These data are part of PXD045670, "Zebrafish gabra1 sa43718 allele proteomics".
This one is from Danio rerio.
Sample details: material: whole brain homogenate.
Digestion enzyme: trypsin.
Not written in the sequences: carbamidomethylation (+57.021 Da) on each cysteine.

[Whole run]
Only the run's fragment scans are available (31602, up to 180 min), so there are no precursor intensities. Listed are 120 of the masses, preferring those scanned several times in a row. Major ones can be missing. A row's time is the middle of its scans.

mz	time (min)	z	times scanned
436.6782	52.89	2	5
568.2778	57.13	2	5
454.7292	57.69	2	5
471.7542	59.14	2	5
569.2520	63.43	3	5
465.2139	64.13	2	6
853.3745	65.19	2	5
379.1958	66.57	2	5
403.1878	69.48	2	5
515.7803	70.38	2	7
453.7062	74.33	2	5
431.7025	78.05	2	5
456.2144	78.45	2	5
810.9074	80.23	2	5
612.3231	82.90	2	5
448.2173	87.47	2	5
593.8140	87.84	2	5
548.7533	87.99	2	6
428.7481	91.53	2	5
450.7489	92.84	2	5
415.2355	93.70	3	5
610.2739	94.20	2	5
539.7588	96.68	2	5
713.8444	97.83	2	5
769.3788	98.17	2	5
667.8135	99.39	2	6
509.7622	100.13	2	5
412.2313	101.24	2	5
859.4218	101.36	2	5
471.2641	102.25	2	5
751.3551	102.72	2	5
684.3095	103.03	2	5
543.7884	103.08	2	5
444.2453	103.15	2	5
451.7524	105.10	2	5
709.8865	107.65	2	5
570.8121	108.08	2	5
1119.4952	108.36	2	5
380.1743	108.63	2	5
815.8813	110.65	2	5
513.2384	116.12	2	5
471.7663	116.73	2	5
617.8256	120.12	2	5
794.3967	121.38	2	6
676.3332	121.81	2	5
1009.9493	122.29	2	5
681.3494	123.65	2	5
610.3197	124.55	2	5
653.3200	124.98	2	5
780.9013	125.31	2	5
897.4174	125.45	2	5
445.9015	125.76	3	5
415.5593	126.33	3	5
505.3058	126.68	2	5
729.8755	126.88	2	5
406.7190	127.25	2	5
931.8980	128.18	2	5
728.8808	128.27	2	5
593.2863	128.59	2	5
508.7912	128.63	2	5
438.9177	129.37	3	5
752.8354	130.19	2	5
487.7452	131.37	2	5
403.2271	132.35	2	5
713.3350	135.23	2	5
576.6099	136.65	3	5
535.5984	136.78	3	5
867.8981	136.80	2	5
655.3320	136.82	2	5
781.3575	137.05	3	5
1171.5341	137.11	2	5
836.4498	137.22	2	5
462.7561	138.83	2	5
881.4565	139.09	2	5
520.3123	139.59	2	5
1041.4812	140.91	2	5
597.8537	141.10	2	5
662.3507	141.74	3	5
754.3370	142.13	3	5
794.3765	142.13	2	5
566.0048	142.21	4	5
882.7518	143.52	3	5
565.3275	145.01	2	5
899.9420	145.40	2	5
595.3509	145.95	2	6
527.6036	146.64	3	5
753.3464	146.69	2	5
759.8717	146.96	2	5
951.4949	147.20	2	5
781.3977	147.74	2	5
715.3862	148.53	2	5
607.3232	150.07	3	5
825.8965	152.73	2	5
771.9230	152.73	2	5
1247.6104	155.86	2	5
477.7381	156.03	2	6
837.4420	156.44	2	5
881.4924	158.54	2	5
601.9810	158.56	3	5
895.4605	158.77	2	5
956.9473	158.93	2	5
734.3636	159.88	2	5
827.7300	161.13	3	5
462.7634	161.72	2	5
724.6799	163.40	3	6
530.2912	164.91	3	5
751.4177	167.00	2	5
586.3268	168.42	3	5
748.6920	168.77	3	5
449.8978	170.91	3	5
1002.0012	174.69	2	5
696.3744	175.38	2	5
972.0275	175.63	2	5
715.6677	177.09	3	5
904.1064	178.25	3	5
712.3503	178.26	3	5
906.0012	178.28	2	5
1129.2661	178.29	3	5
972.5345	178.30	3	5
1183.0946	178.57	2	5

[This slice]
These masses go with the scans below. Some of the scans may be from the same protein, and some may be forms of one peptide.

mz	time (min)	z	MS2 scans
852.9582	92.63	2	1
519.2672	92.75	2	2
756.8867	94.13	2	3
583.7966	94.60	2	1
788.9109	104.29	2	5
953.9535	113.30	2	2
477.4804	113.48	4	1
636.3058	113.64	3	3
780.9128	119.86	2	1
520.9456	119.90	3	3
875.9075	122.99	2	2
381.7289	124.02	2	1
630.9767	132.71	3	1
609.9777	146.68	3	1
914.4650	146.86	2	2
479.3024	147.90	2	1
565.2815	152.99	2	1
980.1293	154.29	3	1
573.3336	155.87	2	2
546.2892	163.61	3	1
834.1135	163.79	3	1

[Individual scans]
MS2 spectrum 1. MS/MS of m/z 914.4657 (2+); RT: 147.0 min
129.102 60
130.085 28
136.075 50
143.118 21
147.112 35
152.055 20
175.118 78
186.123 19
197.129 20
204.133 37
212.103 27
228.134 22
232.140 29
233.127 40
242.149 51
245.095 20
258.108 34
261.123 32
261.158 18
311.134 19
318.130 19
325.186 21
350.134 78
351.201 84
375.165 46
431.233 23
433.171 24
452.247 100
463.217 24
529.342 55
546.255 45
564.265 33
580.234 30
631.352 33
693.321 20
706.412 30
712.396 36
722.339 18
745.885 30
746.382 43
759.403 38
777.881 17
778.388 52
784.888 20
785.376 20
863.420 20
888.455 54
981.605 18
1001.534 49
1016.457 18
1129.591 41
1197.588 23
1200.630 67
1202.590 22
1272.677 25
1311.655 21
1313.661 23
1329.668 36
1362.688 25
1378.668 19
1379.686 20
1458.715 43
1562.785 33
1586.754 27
Top hit: LQQEEAQLEQSLQAGR, almost certain, 99%
Source protein: Epidermal growth factor receptor substrate 15-like 1 isoform X1 (eps15l1a, A0A8M9PFY2)
Assignments: 175.118: y1 | 232.140: y2 | 242.149: b2 | 431.233: y4 | 631.352: y6 | 759.403: y7 | 784.888: y14-H2O²⁺ | 785.376: y14-NH3²⁺ | 888.455: y8 | 1001.534: y9 | 1129.591: y10 | 1200.630: y11 | 1311.655: y12-H2O | 1329.668: y12 | 1379.686: b12-H2O | 1458.715: y13 | 1586.754: y14

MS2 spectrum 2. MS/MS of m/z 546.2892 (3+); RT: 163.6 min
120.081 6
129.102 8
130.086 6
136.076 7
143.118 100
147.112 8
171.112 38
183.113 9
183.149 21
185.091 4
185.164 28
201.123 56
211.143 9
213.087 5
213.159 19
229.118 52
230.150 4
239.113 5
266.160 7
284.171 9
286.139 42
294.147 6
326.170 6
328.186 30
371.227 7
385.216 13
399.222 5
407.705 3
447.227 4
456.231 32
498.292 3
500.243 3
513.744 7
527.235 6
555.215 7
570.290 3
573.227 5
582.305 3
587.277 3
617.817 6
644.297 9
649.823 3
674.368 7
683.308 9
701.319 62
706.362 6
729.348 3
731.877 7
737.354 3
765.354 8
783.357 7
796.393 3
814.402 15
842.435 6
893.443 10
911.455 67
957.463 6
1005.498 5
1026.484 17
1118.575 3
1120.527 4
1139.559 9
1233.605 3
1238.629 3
Top hit: GLDIVLDPLGGSDTHK, almost certain, 99%
Source protein: Synaptic vesicle membrane protein VAT-1 homolog (vat1, Q8JFV8)
Assignments: 129.102: y1-H2O | 130.086: y1-NH3 | 143.118: a2 | 147.112: y1 | 171.112: b2 | 183.149: int(PL-CO) | 185.091: int(DP-CO) | 185.164: int(IV-CO) | 201.123: int(LD-CO) | 211.143: int(PL) | 213.087: int(DP) | 213.159: int(IV) | 229.118: int(LD) | 239.113: int(TH) | 266.160: y2-H2O | 284.171: y2 | 286.139: b3 | 326.170: int(LDP) | 328.186: int(DIV) | 371.227: a4 | 385.216: y3 | 399.222: b4 | 407.705: y8²⁺ | 447.227: y9-H2O²⁺ | 456.231: y9²⁺ | 498.292: b5 | 500.243: y4 | 513.744: y10²⁺ | 570.290: y11²⁺ | 587.277: y5 | 644.297: y6 | 683.308: y7-H2O | 701.319: y7 | 796.393: y8-H2O | 814.402: y8 | 893.443: y9-H2O | 911.455: y9 | 1026.484: y10 | 1139.559: y11 | 1238.629: y12

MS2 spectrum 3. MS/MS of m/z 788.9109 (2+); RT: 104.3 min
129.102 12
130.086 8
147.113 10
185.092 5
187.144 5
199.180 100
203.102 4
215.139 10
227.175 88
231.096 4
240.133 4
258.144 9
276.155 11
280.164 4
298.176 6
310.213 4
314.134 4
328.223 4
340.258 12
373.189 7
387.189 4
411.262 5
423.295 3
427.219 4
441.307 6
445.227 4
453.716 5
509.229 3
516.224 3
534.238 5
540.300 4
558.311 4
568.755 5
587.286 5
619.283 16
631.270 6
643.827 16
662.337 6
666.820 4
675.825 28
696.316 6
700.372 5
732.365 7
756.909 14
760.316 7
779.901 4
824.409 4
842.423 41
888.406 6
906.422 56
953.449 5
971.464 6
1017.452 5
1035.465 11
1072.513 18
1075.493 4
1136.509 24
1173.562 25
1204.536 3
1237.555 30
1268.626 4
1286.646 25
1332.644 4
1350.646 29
Top hit: IILTTEPM(ox)KEEEK, almost certain, 99%
Source protein: Synaptic vesicle membrane protein VAT-1 homolog (vat1, Q8JFV8)
Assignments: 129.102: y1-H2O | 130.086: y1-NH3 | 147.113: y1 | 185.092: int(TT-H2O) | 187.144: int(LT-CO) | 199.180: a2 | 203.102: int(TT) | 215.139: int(LT) | 227.175: b2 | 231.096: int(TE) | 258.144: y2-H2O | 276.155: y2 | 310.213: int(ILT-H2O) | 328.223: int(ILT) | 340.258: b3 | 373.189: int(PM(ox)K) | 387.189: y3-H2O | 423.295: b4-H2O | 441.307: b4 | 445.227: int(LTTE) | 453.716: y7²⁺ | 509.229: y8-H2O²⁺ | 516.224: y4-H2O | 534.238: y4 | 568.755: y9²⁺ | 587.286: y10-CH4SO²⁺ | 619.283: y10²⁺ | 631.270: int(PM(ox)KEE) | 643.827: y11-CH4SO²⁺ | 662.337: y5 | 666.820: y11-H2O²⁺ | 675.825: y11²⁺ | 700.372: y12-CH4SO²⁺ | 732.365: y12²⁺ | 756.909: prec-CH4SO²⁺ | 760.316: int(PM(ox)KEEE) | 779.901: prec-H2O²⁺ | 842.423: y7-CH4SO | 888.406: y7-H2O | 906.422: y7 | 971.464: y8-CH4SO | 1017.452: y8-H2O | 1035.465: y8 | 1072.513: y9-CH4SO | 1136.509: y9 | 1173.562: y10-CH4SO | 1237.555: y10 | 1286.646: y11-CH4SO | 1332.644: y11-H2O | 1350.646: y11

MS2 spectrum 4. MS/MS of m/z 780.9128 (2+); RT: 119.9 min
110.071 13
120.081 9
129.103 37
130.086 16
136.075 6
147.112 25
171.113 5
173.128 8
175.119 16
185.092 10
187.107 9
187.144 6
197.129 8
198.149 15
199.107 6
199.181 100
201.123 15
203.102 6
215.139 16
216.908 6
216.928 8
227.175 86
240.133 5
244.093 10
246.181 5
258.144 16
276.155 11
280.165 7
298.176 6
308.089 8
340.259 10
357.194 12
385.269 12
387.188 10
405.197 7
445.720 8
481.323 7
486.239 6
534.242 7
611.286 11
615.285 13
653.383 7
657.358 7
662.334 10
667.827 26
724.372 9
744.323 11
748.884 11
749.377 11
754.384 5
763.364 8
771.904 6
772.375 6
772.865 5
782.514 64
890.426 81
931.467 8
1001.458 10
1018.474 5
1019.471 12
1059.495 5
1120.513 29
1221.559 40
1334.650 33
Relative to scan 3, this peptide measures about 16.00 Da lighter. Recurring here: scan 3's b2, b3, y1, y2, y4 and y5. Shifted by that mass, divided by the ion's charge: scan 3's y7 to 890.426, y7²⁺ to 445.720, y8 to 1019.471, y9 to 1120.513, y10 to 1221.559.
Top hit: IILTTEPMKEEEK, almost certain, 99%
Source protein: Synaptic vesicle membrane protein VAT-1 homolog (vat1, Q8JFV8)
Assignments: 129.103: y1-H2O | 130.086: y1-NH3 | 147.112: y1 | 185.092: int(TT-H2O) | 187.144: int(LT-CO) | 197.129: int(LT-H2O) | 199.181: a2 | 203.102: int(TT) | 215.139: int(LT) | 227.175: b2 | 258.144: y2-H2O | 276.155: y2 | 340.259: b3 | 357.194: int(PMK) | 387.188: y3-H2O | 405.197: y3 | 445.720: y7²⁺ | 486.239: int(EPMK) | 534.242: y4 | 611.286: y10²⁺ | 653.383: b6-H2O | 662.334: y5 | 667.827: y11²⁺ | 724.372: y12²⁺ | 744.323: int(PMKEEE) | 771.904: prec-H2O²⁺ | 890.426: y7 | 1001.458: y8-H2O | 1019.471: y8 | 1120.513: y9 | 1221.559: y10 | 1334.650: y11

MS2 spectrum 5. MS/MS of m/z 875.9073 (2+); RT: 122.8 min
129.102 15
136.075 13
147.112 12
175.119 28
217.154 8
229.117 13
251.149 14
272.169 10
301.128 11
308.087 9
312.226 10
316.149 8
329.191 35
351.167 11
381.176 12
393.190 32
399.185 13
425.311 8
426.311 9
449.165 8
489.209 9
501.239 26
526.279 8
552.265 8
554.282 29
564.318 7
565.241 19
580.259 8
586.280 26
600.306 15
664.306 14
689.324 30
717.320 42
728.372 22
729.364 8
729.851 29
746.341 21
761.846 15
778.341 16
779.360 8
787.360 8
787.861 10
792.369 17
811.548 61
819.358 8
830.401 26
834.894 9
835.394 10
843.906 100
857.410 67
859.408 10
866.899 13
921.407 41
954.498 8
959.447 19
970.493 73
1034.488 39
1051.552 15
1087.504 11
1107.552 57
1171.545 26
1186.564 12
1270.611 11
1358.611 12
Top hit: IDSTYHLEQVGDAM(ox)R, almost certain, 99%
Source protein: Synaptic vesicle membrane protein VAT-1 homolog (vat1, Q8JFV8)
Assignments: 136.075: immonium Y | 175.119: y1 | 229.117: b2 | 316.149: b3 | 329.191: y3-CH4SO | 393.190: y3 | 399.185: b4-H2O | 489.209: int(STYH) | 501.239: y5-CH4SO | 552.265: a5 | 554.282: y10-CH4SO²⁺ | 565.241: y5 | 580.259: b5 | 586.280: y10²⁺ | 600.306: y6-CH4SO | 664.306: y6 | 689.324: a6 | 717.320: b6 | 729.851: y13-CH4SO²⁺ | 761.846: y13²⁺ | 787.360: y14-CH4SO²⁺ | 787.861: y14-CH4SO²⁺ isotope | 792.369: y7 | 819.358: y14²⁺ | 830.401: b7 | 843.906: prec-CH4SO²⁺ | 857.410: y8-CH4SO | 866.899: prec-H2O²⁺ | 921.407: y8 | 959.447: b8 | 970.493: y9-CH4SO | 1034.488: y9 | 1087.504: b9 | 1107.552: y10-CH4SO | 1171.545: y10 | 1186.564: b10 | 1270.611: y11-CH4SO | 1358.611: b12

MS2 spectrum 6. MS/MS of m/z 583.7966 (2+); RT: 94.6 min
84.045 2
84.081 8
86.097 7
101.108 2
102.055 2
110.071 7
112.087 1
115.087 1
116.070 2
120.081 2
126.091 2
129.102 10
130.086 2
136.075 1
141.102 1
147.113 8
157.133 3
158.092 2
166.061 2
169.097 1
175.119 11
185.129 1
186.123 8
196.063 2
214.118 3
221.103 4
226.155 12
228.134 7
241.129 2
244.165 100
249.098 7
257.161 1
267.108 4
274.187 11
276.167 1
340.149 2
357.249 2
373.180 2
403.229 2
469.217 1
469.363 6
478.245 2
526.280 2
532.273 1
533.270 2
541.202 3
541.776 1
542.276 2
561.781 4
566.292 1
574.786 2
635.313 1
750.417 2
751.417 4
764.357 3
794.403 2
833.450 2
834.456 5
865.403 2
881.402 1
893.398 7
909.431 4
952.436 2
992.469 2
Top hit: TRDYVEEVR, almost certain, 99%
Source protein: Synaptic vesicle membrane protein VAT-1 homolog (vat1, Q8JFV8)
Assignments: 84.045: immonium E-H2O | 102.055: immonium E | 112.087: immonium R-NH3 | 136.075: immonium Y | 158.092: y1-NH3 | 175.119: y1 | 241.129: b2-NH3 | 257.161: y2-NH3 | 274.187: y2 | 373.180: b3 | 403.229: y3 | 532.273: y4 | 533.270: y8²⁺ | 574.786: prec-H2O²⁺ | 635.313: b5 | 764.357: b6 | 794.403: y6 | 865.403: a7 | 893.398: b7 | 909.431: y7 | 992.469: b8

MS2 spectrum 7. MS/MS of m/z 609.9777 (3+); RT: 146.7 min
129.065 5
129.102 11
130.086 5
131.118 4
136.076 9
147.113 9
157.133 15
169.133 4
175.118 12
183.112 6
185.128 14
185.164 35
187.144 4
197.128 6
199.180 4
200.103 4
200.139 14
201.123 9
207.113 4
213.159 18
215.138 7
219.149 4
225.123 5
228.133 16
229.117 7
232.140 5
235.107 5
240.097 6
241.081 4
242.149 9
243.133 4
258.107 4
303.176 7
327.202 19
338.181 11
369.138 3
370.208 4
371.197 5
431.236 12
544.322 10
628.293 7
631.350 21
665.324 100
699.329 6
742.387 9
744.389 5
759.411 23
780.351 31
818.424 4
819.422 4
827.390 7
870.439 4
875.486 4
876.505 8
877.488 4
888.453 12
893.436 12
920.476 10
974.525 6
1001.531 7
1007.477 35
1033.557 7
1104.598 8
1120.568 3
The same neutral mass as scan 1, in a different charge state and at about the same time. The peaks in common include scan 1's b2, y1, y2, y4, y6, y7, y8 and y9.
Top hit: LQQEEAQLEQSLQAGR, almost certain, 99%
Source protein: Epidermal growth factor receptor substrate 15-like 1 isoform X1 (eps15l1a, A0A8M9PFY2)
Assignments: 175.118: y1 | 225.123: b2-NH3 | 232.140: y2 | 242.149: b2 | 303.176: y3 | 370.208: b3 | 431.236: y4 | 544.322: y5 | 628.293: b5 | 631.350: y6 | 699.329: b6 | 742.387: y7-NH3 | 759.411: y7 | 827.390: b7 | 870.439: y8-H2O | 888.453: y8 | 1001.531: y9

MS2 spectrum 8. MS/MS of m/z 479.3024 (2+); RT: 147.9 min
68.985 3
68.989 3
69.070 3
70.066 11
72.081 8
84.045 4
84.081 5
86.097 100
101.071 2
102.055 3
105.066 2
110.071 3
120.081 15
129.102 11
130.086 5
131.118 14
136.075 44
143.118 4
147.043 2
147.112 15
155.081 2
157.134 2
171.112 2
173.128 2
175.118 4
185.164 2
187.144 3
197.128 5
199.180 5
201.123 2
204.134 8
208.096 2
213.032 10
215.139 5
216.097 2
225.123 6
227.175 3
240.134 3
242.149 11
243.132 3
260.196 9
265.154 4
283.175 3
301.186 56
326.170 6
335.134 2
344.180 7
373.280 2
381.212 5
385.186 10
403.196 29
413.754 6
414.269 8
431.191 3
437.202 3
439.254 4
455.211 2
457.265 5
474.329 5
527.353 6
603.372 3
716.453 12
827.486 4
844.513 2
Top hit: IQLETIIK, almost certain, 99%
Source protein: Epidermal growth factor receptor substrate 15-like 1 isoform X1 (eps15l1a, A0A8M9PFY2)
Assignments: 84.045: immonium E-H2O | 84.081: immonium K-NH3 | 86.097: immonium L/I | 101.071: immonium Q | 102.055: immonium E | 129.102: y1-H2O | 130.086: y1-NH3 | 147.112: y1 | 225.123: b2-NH3 | 242.149: b2 | 260.196: y2 | 326.170: int(LET-H2O) | 344.180: int(LET) | 373.280: y3 | 413.754: y7-H2O²⁺ | 457.265: int(LETI) | 474.329: y4 | 603.372: y5 | 716.453: y6 | 827.486: y7-NH3 | 844.513: y7

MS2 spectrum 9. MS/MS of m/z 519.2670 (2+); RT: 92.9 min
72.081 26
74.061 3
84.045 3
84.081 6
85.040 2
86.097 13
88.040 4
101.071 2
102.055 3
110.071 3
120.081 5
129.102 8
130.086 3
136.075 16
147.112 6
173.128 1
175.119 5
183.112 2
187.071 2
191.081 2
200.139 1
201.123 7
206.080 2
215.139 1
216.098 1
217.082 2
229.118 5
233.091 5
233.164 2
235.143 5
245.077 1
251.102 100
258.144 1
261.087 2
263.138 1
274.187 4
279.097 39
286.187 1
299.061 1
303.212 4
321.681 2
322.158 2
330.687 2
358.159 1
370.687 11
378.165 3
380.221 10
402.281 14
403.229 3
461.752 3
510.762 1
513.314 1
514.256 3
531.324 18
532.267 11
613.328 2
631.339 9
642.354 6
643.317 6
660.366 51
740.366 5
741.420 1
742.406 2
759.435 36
Top hit: DYVEEVRK, almost certain, 99%
Source protein: Synaptic vesicle membrane protein VAT-1 homolog (vat1, Q8JFV8)
Assignments: 72.081: immonium V | 84.045: immonium E-H2O | 84.081: immonium K-NH3 | 88.040: a1 | 102.055: immonium E | 129.102: y1-H2O | 130.086: y1-NH3 | 136.075: immonium Y | 147.112: y1 | 201.123: int(VE-CO) | 229.118: int(VE) | 235.143: int(YV-CO) | 251.102: a2 | 261.087: b2-H2O | 263.138: int(YV) | 279.097: b2 | 286.187: y2-NH3 | 303.212: y2 | 321.681: y5-H2O²⁺ | 330.687: y5²⁺ | 358.159: int(VEE) | 378.165: b3 | 380.221: y6²⁺ | 402.281: y3 | 461.752: y7²⁺ | 513.314: y4-H2O | 531.324: y4 | 642.354: y5-H2O | 660.366: y5 | 741.420: y6-H2O | 742.406: y6-NH3 | 759.435: y6

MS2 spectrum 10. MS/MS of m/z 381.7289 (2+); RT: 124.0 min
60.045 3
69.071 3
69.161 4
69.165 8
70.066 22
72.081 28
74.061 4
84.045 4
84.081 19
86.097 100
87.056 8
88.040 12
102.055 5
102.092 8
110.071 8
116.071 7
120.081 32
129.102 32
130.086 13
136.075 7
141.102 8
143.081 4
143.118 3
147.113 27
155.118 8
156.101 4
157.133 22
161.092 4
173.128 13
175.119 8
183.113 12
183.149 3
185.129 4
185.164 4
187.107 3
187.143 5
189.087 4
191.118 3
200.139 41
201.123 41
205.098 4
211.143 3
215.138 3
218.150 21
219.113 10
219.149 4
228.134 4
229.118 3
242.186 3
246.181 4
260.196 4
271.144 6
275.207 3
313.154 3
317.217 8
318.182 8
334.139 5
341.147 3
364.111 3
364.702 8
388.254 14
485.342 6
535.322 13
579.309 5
Top hit: NLFAVAK, almost certain, 99%
Source protein: Synaptic vesicle membrane protein VAT-1 homolog (vat1, Q8JFV8)
Assignments: 72.081: immonium V | 84.081: immonium K-NH3 | 86.097: immonium L/I | 87.056: a1 | 120.081: immonium F | 129.102: y1-H2O | 130.086: y1-NH3 | 147.113: y1 | 191.118: int(FA-CO) | 200.139: a2 | 201.123: y2-NH3 | 218.150: y2 | 219.113: int(FA) | 228.134: b2 | 317.217: y3 | 318.182: int(FAV) | 388.254: y4 | 535.322: y5

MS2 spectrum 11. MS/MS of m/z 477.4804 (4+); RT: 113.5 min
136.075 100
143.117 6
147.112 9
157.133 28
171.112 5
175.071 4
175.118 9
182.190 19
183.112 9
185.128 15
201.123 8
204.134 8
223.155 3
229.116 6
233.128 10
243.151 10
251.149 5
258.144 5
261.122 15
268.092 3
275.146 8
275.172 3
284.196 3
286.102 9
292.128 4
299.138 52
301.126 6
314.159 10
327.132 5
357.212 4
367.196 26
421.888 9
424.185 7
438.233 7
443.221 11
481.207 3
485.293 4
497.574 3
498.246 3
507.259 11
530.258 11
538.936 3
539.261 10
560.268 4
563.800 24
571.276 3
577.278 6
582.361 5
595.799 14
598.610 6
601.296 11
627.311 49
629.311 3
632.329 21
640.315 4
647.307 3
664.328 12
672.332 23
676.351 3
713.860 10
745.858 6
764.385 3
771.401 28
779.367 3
Top hit: IDSTYHLEQVGDAM(ox)RR, almost certain, 99%
Source protein: Synaptic vesicle membrane protein VAT-1 homolog (vat1, Q8JFV8)
Assignments: 136.075: immonium Y | 175.118: y1 | 201.123: a2 | 229.116: b2 | 243.151: y4-CH4SO²⁺ | 275.146: y4²⁺ | 443.221: y11³⁺ | 485.293: y4-CH4SO | 497.574: y12³⁺ | 507.259: y9-CH4SO²⁺ | 539.261: y9²⁺ | 560.268: y14³⁺ | 563.800: y10-CH4SO²⁺ | 595.799: y10²⁺ | 598.610: y15³⁺ | 713.860: y12-CH4SO²⁺ | 745.858: y12²⁺
Probable co-eluting peptide: ALVAYYQK (2+), giving 147.112: y1 | 185.128: b2 | 275.172: y2 | 284.196: b3 | 438.233: y3 | 601.296: y4 | 672.332: y5 | 771.401: y6

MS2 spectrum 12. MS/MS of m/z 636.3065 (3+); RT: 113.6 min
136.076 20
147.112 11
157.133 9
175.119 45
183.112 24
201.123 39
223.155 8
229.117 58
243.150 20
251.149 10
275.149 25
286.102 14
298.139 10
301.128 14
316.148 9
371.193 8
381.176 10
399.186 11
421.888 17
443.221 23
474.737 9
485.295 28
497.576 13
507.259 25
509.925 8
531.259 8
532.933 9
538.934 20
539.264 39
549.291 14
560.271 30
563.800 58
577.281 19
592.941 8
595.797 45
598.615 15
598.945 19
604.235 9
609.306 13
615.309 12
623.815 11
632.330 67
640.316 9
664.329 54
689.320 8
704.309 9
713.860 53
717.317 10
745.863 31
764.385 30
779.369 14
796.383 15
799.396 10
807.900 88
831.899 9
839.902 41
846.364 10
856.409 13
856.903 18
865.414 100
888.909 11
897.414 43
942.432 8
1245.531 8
Same neutral mass as scan 11, at another charge and at about the same time. Shared peaks include scan 11's b2, y1, y4²⁺, y9²⁺, y10²⁺, y12²⁺, y14³⁺ and y15³⁺.
Top hit: IDSTYHLEQVGDAM(ox)RR, almost certain, 99%
Source protein: Synaptic vesicle membrane protein VAT-1 homolog (vat1, Q8JFV8)
Assignments: 136.076: immonium Y | 175.119: y1 | 201.123: a2 | 229.117: b2 | 243.150: y4-CH4SO²⁺ | 275.149: y4²⁺ | 298.139: b3-H2O | 316.148: b3 | 371.193: int(LEQ) | 399.186: b4-H2O | 474.737: y8²⁺ | 485.295: y4-CH4SO | 507.259: y9-CH4SO²⁺ | 531.259: y13³⁺ | 539.264: y9²⁺ | 549.291: y4 | 560.271: y14³⁺ | 563.800: y10-CH4SO²⁺ | 595.797: y10²⁺ | 598.615: y15³⁺ | 598.945: y15³⁺ isotope | 689.320: a6 | 704.309: y6-NH3 | 713.860: y12-CH4SO²⁺ | 717.317: b6 | 745.863: y12²⁺ | 764.385: y13-CH4SO²⁺ | 796.383: y13²⁺ | 807.900: y14-CH4SO²⁺ | 839.902: y14²⁺ | 865.414: y15-CH4SO²⁺ | 888.909: y15-NH3²⁺ | 897.414: y15²⁺

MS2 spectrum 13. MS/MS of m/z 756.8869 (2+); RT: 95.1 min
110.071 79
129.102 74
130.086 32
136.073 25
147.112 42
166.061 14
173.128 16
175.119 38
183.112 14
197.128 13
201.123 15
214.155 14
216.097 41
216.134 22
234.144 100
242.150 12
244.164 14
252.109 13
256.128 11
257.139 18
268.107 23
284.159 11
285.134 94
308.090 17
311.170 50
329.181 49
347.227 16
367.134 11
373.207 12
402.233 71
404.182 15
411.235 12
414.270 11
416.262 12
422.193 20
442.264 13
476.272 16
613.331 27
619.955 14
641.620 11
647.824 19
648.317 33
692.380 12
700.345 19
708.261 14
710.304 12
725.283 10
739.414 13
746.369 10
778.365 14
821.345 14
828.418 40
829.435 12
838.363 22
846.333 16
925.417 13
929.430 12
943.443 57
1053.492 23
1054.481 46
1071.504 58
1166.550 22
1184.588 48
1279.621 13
Top hit: LSQIQDSQHEISK, almost certain, 99%
Source protein: Epidermal growth factor receptor substrate 15-like 1 isoform X1 (eps15l1a, A0A8M9PFY2)
Assignments: 110.071: immonium H | 129.102: y1-H2O | 130.086: y1-NH3 | 147.112: y1 | 173.128: a2 | 183.112: b2-H2O | 201.123: b2 | 214.155: int(QI-CO) | 216.097: int(SQ) | 216.134: y2-H2O | 234.144: y2 | 242.150: int(QI) | 311.170: b3-H2O | 329.181: b3 | 347.227: y3 | 414.270: a4 | 442.264: b4 | 476.272: y4 | 613.331: y5 | 647.824: y11-H2O²⁺ | 648.317: y11-NH3²⁺ | 700.345: y12²⁺ | 828.418: y7 | 943.443: y8 | 1053.492: y9-H2O | 1054.481: y9-NH3 | 1071.504: y9 | 1166.550: b10 | 1184.588: y10 | 1279.621: b11

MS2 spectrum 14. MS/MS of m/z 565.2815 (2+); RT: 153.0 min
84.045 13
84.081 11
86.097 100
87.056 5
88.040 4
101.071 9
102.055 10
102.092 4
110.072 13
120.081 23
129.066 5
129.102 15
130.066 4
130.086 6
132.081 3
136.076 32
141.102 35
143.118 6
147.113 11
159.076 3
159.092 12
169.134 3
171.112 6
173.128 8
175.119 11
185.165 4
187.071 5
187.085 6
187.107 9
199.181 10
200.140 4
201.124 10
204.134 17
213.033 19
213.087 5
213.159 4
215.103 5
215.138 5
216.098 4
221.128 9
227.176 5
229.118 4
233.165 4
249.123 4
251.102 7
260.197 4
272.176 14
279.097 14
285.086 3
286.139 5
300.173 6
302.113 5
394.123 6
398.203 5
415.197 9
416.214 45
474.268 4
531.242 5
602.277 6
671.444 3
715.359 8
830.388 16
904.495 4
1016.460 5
Top hit: IWDLADPDGK, almost certain, 99%
Source protein: Epidermal growth factor receptor substrate 15-like 1 isoform X1 (eps15l1a, A0A8M9PFY2)
Assignments: 84.081: immonium K-NH3 | 86.097: immonium L/I | 88.040: immonium D | 129.102: y1-H2O | 130.086: y1-NH3 | 147.113: y1 | 159.076: int(AD-CO) | 159.092: immonium W | 187.071: int(AD) | 187.107: y2-NH3 | 201.124: int(DL-CO) | 204.134: y2 | 213.087: int(DP) | 229.118: int(DL) | 272.176: a2 | 300.173: b2 | 302.113: int(WD) | 398.203: y4-H2O | 415.197: b3 | 416.214: y4 | 531.242: y5 | 602.277: y6 | 715.359: y7 | 830.388: y8 | 1016.460: y9

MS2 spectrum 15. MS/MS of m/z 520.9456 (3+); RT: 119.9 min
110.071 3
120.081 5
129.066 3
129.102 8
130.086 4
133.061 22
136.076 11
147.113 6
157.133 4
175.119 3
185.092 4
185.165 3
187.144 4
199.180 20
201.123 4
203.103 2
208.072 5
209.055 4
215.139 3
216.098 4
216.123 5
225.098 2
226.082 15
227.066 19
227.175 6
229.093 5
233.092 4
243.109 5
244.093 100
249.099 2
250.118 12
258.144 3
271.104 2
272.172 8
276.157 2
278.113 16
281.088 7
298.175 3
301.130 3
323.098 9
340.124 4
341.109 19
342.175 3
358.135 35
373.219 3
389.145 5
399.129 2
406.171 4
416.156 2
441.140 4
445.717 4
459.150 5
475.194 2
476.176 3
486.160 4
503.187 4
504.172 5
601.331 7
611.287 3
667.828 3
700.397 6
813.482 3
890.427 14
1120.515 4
Same neutral mass as scan 4, at another charge and at about the same time. Shared peaks include scan 4's b2, y1, y2, y7, y7²⁺, y9, y10²⁺ and y11²⁺.
Top hit: IILTTEPMKEEEK, highly likely, 90%
Source protein: Synaptic vesicle membrane protein VAT-1 homolog (vat1, Q8JFV8)
Assignments: 129.102: y1-H2O | 130.086: y1-NH3 | 147.113: y1 | 199.180: a2 | 203.103: y3²⁺ | 227.175: b2 | 258.144: y2-H2O | 276.157: y2 | 445.717: y7²⁺ | 611.287: y10²⁺ | 667.828: y11²⁺ | 890.427: y7 | 1120.515: y9

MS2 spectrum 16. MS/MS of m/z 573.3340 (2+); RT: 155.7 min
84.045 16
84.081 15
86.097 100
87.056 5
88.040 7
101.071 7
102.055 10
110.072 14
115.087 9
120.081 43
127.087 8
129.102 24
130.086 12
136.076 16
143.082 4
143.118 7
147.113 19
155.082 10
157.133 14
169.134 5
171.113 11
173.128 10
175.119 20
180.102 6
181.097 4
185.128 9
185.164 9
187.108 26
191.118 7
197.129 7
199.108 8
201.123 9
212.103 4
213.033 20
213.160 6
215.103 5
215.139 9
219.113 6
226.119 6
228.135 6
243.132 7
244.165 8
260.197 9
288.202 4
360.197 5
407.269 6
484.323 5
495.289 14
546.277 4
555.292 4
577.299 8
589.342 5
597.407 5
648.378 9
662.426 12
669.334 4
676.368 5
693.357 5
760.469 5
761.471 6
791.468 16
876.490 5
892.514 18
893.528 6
Top hit: VGPTEAALFLK, almost certain, 99%
Source protein: Epidermal growth factor receptor substrate 15-like 1 isoform X1 (eps15l1a, A0A8M9PFY2)
Assignments: 84.045: immonium E-H2O | 84.081: immonium K-NH3 | 86.097: immonium L/I | 102.055: immonium E | 120.081: immonium F | 129.102: a2 | 130.086: y1-NH3 | 147.113: y1 | 260.197: y2 | 407.269: y3 | 495.289: y9²⁺ | 662.426: y6 | 791.468: y7 | 892.514: y8

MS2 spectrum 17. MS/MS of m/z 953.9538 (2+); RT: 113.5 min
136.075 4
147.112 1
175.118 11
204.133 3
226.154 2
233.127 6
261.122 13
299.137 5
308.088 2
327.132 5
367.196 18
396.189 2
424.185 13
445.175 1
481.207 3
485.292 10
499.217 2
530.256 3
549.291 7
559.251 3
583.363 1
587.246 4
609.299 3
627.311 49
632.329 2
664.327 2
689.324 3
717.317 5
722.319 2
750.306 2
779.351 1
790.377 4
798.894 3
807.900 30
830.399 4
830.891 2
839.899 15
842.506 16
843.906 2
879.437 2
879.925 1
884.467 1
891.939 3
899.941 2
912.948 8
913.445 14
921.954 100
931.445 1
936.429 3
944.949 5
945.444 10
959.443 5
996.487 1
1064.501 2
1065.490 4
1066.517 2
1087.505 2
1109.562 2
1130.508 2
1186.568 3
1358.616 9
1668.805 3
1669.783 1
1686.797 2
Same neutral mass as scan 12, in a different charge state and at about the same time. Shared peaks include that scan's b6, y1, y4 and y14²⁺.
Top hit: IDSTYHLEQVGDAM(ox)RR, almost certain, 99%
Source protein: Synaptic vesicle membrane protein VAT-1 homolog (vat1, Q8JFV8)
Assignments: 136.075: immonium Y | 175.118: y1 | 485.292: y4-CH4SO | 530.256: y9-H2O²⁺ | 549.291: y4 | 689.324: a6 | 717.317: b6 | 807.900: y14-CH4SO²⁺ | 830.399: b7 | 830.891: y14-H2O²⁺ | 839.899: y14²⁺ | 884.467: y8-CH4SO | 921.954: prec-CH4SO²⁺ | 931.445: y8-NH3 | 944.949: prec-H2O²⁺ | 945.444: prec-NH3²⁺ | 959.443: b8 | 1087.505: b9 | 1186.568: b10 | 1358.616: b12

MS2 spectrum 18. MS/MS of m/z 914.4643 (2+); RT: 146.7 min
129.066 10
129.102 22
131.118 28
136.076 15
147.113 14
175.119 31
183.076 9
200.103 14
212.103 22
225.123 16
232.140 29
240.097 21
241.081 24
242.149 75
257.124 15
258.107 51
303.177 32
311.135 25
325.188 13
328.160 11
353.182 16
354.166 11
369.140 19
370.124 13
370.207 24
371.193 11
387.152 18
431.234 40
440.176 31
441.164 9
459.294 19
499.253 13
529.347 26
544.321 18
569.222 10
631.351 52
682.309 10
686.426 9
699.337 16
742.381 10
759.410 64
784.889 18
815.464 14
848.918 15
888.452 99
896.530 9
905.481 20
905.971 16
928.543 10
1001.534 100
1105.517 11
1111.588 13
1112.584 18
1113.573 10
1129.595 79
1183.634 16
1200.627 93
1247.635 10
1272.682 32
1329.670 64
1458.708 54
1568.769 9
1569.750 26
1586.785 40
Same neutral mass as scan 7, in a different charge state and at about the same time. Recurring here: scan 7's y2, y3, y4, y5, y6, y7, y8 and y9.
Top hit: LQQEEAQLEQSLQAGR, almost certain, 99%
Source protein: Epidermal growth factor receptor substrate 15-like 1 isoform X1 (eps15l1a, A0A8M9PFY2)
Assignments: 129.066: int(AG) | 175.119: y1 | 200.103: int(AQ) | 225.123: b2-NH3 | 232.140: y2 | 240.097: int(QE-H2O) | 242.149: b2 | 257.124: int(QQ) | 258.107: int(QE) | 303.177: y3 | 353.182: b3-NH3 | 369.140: int(QEE-H2O) | 370.207: b3 | 371.193: int(QLE) | 387.152: int(QEE) | 431.234: y4 | 499.253: b4 | 544.321: y5 | 631.351: y6 | 682.309: b6-NH3 | 699.337: b6 | 742.381: y7-NH3 | 759.410: y7 | 784.889: y14-H2O²⁺ | 848.918: y15-H2O²⁺ | 888.452: y8 | 1001.534: y9 | 1111.588: y10-H2O | 1129.595: y10 | 1200.627: y11 | 1329.670: y12 | 1458.708: y13 | 1568.769: y14-H2O | 1569.750: y14-NH3 | 1586.785: y14

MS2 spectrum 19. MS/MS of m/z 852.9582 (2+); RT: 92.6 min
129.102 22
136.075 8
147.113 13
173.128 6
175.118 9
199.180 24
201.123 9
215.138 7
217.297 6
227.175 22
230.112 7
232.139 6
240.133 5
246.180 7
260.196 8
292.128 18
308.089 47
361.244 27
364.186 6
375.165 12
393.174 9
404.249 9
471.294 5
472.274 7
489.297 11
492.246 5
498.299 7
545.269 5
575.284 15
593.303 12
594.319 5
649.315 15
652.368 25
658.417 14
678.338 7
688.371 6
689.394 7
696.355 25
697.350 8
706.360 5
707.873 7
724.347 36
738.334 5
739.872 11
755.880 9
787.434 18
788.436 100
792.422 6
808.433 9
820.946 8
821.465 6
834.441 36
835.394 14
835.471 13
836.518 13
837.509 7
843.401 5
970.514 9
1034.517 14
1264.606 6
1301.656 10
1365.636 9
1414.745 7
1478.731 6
Compared with scan 3, the neutral mass is about 128.09 Da heavier. Shared peaks include scan 3's b2 and y1. Shifted by that mass, divided by the ion's charge: scan 3's y2 to 404.249 (y3 here), y7 to 1034.517 (y8 here), y9 to 1264.606 (y10 here), y11 to 1478.731 (y12 here), y11²⁺ to 739.872 (y12²⁺ here).
Top hit: IILTTEPM(ox)KEEEKK, highly likely, 90%
Source protein: Synaptic vesicle membrane protein VAT-1 homolog (vat1, Q8JFV8)
Assignments: 129.102: y1-H2O | 147.113: y1 | 199.180: a2 | 227.175: b2 | 404.249: y3 | 707.873: y12-CH4SO²⁺ | 739.872: y12²⁺ | 970.514: y8-CH4SO | 1034.517: y8 | 1264.606: y10 | 1301.656: b11 | 1414.745: y12-CH4SO | 1478.731: y12

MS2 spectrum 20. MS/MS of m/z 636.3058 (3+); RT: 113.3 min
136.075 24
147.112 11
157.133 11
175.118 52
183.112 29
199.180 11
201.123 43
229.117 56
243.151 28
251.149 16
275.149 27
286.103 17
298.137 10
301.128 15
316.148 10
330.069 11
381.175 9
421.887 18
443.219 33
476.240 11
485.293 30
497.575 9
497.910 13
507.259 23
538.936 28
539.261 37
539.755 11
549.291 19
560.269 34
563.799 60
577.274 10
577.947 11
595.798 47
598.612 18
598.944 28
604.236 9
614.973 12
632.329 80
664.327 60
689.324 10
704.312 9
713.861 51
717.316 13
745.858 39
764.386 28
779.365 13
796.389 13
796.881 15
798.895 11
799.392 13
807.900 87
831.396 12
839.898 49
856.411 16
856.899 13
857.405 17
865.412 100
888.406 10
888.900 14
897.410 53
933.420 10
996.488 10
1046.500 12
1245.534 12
The same precursor as scan 12 and at about the same time. Shared peaks include scan 12's y9²⁺, y10²⁺, y12²⁺, y13²⁺, y14²⁺, y14³⁺, y15²⁺ and y15³⁺.
Top hit: IDSTYHLEQVGDAM(ox)RR, almost certain, 99%
Source protein: Synaptic vesicle membrane protein VAT-1 homolog (vat1, Q8JFV8)
Assignments: 136.075: immonium Y | 175.118: y1 | 201.123: a2 | 229.117: b2 | 243.151: y4-CH4SO²⁺ | 275.149: y4²⁺ | 298.137: b3-H2O | 316.148: b3 | 485.293: y4-CH4SO | 507.259: y9-CH4SO²⁺ | 539.261: y9²⁺ | 549.291: y4 | 560.269: y14³⁺ | 563.799: y10-CH4SO²⁺ | 595.798: y10²⁺ | 598.612: y15³⁺ | 598.944: y15³⁺ isotope | 614.973: prec-CH4SO³⁺ | 689.324: a6 | 704.312: y6-NH3 | 713.861: y12-CH4SO²⁺ | 717.316: b6 | 745.858: y12²⁺ | 764.386: y13-CH4SO²⁺ | 796.389: y13²⁺ | 807.900: y14-CH4SO²⁺ | 839.898: y14²⁺ | 865.412: y15-CH4SO²⁺ | 888.406: y15-H2O²⁺ | 888.900: y15-NH3²⁺ | 897.410: y15²⁺

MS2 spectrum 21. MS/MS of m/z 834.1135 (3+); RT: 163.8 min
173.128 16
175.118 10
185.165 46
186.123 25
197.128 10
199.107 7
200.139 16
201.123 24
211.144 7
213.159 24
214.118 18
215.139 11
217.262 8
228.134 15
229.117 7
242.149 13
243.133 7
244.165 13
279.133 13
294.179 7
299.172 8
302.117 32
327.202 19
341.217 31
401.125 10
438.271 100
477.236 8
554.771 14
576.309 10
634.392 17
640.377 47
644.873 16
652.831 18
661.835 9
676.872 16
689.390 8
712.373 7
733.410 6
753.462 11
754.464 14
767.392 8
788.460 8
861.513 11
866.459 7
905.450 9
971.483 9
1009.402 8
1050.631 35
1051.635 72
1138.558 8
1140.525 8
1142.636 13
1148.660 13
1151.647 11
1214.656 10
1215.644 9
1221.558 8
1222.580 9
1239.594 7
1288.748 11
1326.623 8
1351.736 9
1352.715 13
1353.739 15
Top hit: LVACAQSGHDISISSLNLPVPPPK, highly likely, 90%
Source protein: Epidermal growth factor receptor substrate 15-like 1 isoform X1 (eps15l1a, A0A8M9PFY2)
Assignments: 185.165: a2 | 213.159: b2 | 244.165: y2 | 294.179: int(PVP) | 341.217: y3 | 438.271: y4 | 634.392: y6 | 861.513: y8 | 1148.660: y11 | 1221.558: b12-H2O | 1239.594: b12

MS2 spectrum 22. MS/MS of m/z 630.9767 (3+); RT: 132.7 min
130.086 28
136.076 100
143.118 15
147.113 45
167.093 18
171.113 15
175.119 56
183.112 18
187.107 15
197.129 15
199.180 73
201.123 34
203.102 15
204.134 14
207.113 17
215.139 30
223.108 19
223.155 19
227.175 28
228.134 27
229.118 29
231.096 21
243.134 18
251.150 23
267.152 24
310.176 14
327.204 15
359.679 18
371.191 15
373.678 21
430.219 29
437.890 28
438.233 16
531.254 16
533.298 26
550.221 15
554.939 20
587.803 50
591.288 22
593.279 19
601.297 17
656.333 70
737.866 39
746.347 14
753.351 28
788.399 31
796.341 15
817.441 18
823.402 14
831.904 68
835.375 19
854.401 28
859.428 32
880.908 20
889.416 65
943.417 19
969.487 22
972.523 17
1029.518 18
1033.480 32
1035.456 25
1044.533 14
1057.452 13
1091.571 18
Against scan 11, the neutral mass is about 15.98 Da lighter. Recurring here: scan 11's b2 and y1. Moved by the same mass, divided by the ion's charge: that scan's y4²⁺ to 267.152, y10²⁺ to 587.803, y12²⁺ to 737.866, y14³⁺ to 554.939, y15³⁺ to 593.279.
Top hit: IDSTYHLEQVGDAMRR, almost certain, 99%
Source protein: Synaptic vesicle membrane protein VAT-1 homolog (vat1, Q8JFV8)
Assignments: 136.076: immonium Y | 175.119: y1 | 201.123: a2 | 229.118: b2 | 267.152: y4²⁺ | 371.191: int(LEQ) | 531.254: y9²⁺ | 533.298: y4 | 554.939: y14³⁺ | 587.803: y10²⁺ | 593.279: y15³⁺ | 656.333: y11²⁺ | 737.866: y12²⁺ | 831.904: y14²⁺ | 880.908: y15-NH3²⁺ | 889.416: y15²⁺

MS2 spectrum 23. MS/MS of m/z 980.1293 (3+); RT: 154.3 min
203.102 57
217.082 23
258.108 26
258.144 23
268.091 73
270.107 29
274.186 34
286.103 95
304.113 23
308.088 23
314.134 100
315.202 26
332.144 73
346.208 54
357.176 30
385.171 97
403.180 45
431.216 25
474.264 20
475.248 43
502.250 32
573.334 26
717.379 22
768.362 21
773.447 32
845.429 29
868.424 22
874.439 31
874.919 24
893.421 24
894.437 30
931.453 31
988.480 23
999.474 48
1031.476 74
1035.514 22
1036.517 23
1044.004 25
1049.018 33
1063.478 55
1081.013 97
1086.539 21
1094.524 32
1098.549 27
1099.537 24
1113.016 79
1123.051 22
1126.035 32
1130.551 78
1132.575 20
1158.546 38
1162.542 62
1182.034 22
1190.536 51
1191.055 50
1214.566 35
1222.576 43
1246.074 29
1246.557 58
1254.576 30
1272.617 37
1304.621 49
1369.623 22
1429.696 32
Top hit: TTEVQEM(ox)QNDLDRETSSLQELEAQK, almost certain, 99%
Source protein: Epidermal growth factor receptor substrate 15-like 1 isoform X1 (eps15l1a, A0A8M9PFY2)
Assignments: 203.102: b2 | 258.144: y2-NH3 | 314.134: b3-H2O | 332.144: b3 | 346.208: y3 | 357.176: int(EVQ) | 431.216: b4 | 475.248: y4 | 717.379: y6 | 845.429: y7 | 931.453: y16²⁺ | 988.480: y17²⁺ | 1044.004: y18-NH3²⁺ | 1126.035: y19²⁺ | 1132.575: y10 | 1158.546: y20-CH4SO²⁺ | 1182.034: y20-NH3²⁺ | 1190.536: y20²⁺ | 1222.576: y21-CH4SO²⁺ | 1246.074: y21-NH3²⁺ | 1254.576: y21²⁺

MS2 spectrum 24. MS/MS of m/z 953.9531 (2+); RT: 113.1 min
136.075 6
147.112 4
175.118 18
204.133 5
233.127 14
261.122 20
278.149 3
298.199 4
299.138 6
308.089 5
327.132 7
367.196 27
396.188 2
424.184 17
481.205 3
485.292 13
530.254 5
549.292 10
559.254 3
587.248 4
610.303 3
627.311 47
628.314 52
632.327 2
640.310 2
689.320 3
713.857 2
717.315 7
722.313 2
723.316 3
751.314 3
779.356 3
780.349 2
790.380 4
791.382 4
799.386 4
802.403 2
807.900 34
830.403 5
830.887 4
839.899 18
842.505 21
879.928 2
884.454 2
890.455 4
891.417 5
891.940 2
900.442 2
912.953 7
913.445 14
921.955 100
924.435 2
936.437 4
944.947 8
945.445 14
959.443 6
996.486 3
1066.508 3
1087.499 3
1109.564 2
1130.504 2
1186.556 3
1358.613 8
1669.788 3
The same precursor as scan 17 and at about the same time. The peaks in common include scan 17's b7, b8, b9, b10, b12, y1, y4 and y14²⁺.
Top hit: IDSTYHLEQVGDAM(ox)RR, highly likely, 90%
Source protein: Synaptic vesicle membrane protein VAT-1 homolog (vat1, Q8JFV8)
Assignments: 136.075: immonium Y | 175.118: y1 | 485.292: y4-CH4SO | 530.254: y9-H2O²⁺ | 549.292: y4 | 689.320: a6 | 717.315: b6 | 802.403: y7-H2O | 807.900: y14-CH4SO²⁺ | 830.403: b7 | 830.887: y14-H2O²⁺ | 839.899: y14²⁺ | 921.955: prec-CH4SO²⁺ | 944.947: prec-H2O²⁺ | 945.445: prec-NH3²⁺ | 959.443: b8 | 1087.499: b9 | 1186.556: b10 | 1358.613: b12

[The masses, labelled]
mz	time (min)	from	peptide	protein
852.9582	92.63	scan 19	IILTTEPM(ox)KEEEKK	vat1
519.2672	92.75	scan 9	DYVEEVRK	vat1
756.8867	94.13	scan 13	LSQIQDSQHEISK	eps15l1a
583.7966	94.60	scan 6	TRDYVEEVR	vat1
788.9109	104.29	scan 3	IILTTEPM(ox)KEEEK	vat1
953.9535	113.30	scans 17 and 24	IDSTYHLEQVGDAM(ox)RR	vat1
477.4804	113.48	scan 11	IDSTYHLEQVGDAM(ox)RR	vat1
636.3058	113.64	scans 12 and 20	IDSTYHLEQVGDAM(ox)RR	vat1
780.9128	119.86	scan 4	IILTTEPMKEEEK	vat1
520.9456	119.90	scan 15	IILTTEPMKEEEK	vat1
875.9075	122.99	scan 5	IDSTYHLEQVGDAM(ox)R	vat1
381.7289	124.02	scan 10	NLFAVAK	vat1
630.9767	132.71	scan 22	IDSTYHLEQVGDAMRR	vat1
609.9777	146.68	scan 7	LQQEEAQLEQSLQAGR	eps15l1a
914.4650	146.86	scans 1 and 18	LQQEEAQLEQSLQAGR	eps15l1a
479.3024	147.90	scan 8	IQLETIIK	eps15l1a
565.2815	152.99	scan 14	IWDLADPDGK	eps15l1a
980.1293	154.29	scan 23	TTEVQEM(ox)QNDLDRETSSLQELEAQK	eps15l1a
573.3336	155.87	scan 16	VGPTEAALFLK	eps15l1a
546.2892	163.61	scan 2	GLDIVLDPLGGSDTHK	vat1
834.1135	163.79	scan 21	LVACAQSGHDISISSLNLPVPPPK	eps15l1a

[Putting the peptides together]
- Scans 1, 7, 8, 13, 14, 16, 18, 21 and 23: 7 peptides of Epidermal growth factor receptor substrate 15-like 1 isoform X1 (eps15l1a, A0A8M9PFY2). These scans cover residues 32-42, 54-63, 77-100, 459-483, 549-572 and 588-600 of its 943 residues.
- Scans 2, 3, 4, 5, 6, 9, 10, 11, 12, 15, 17, 19, 20, 22 and 24: 8 peptides of Synaptic vesicle membrane protein VAT-1 homolog (vat1, Q8JFV8). These scans cover residues 264-273, 278-293, 319-325, 380-395 and 405-418 of its 484 residues.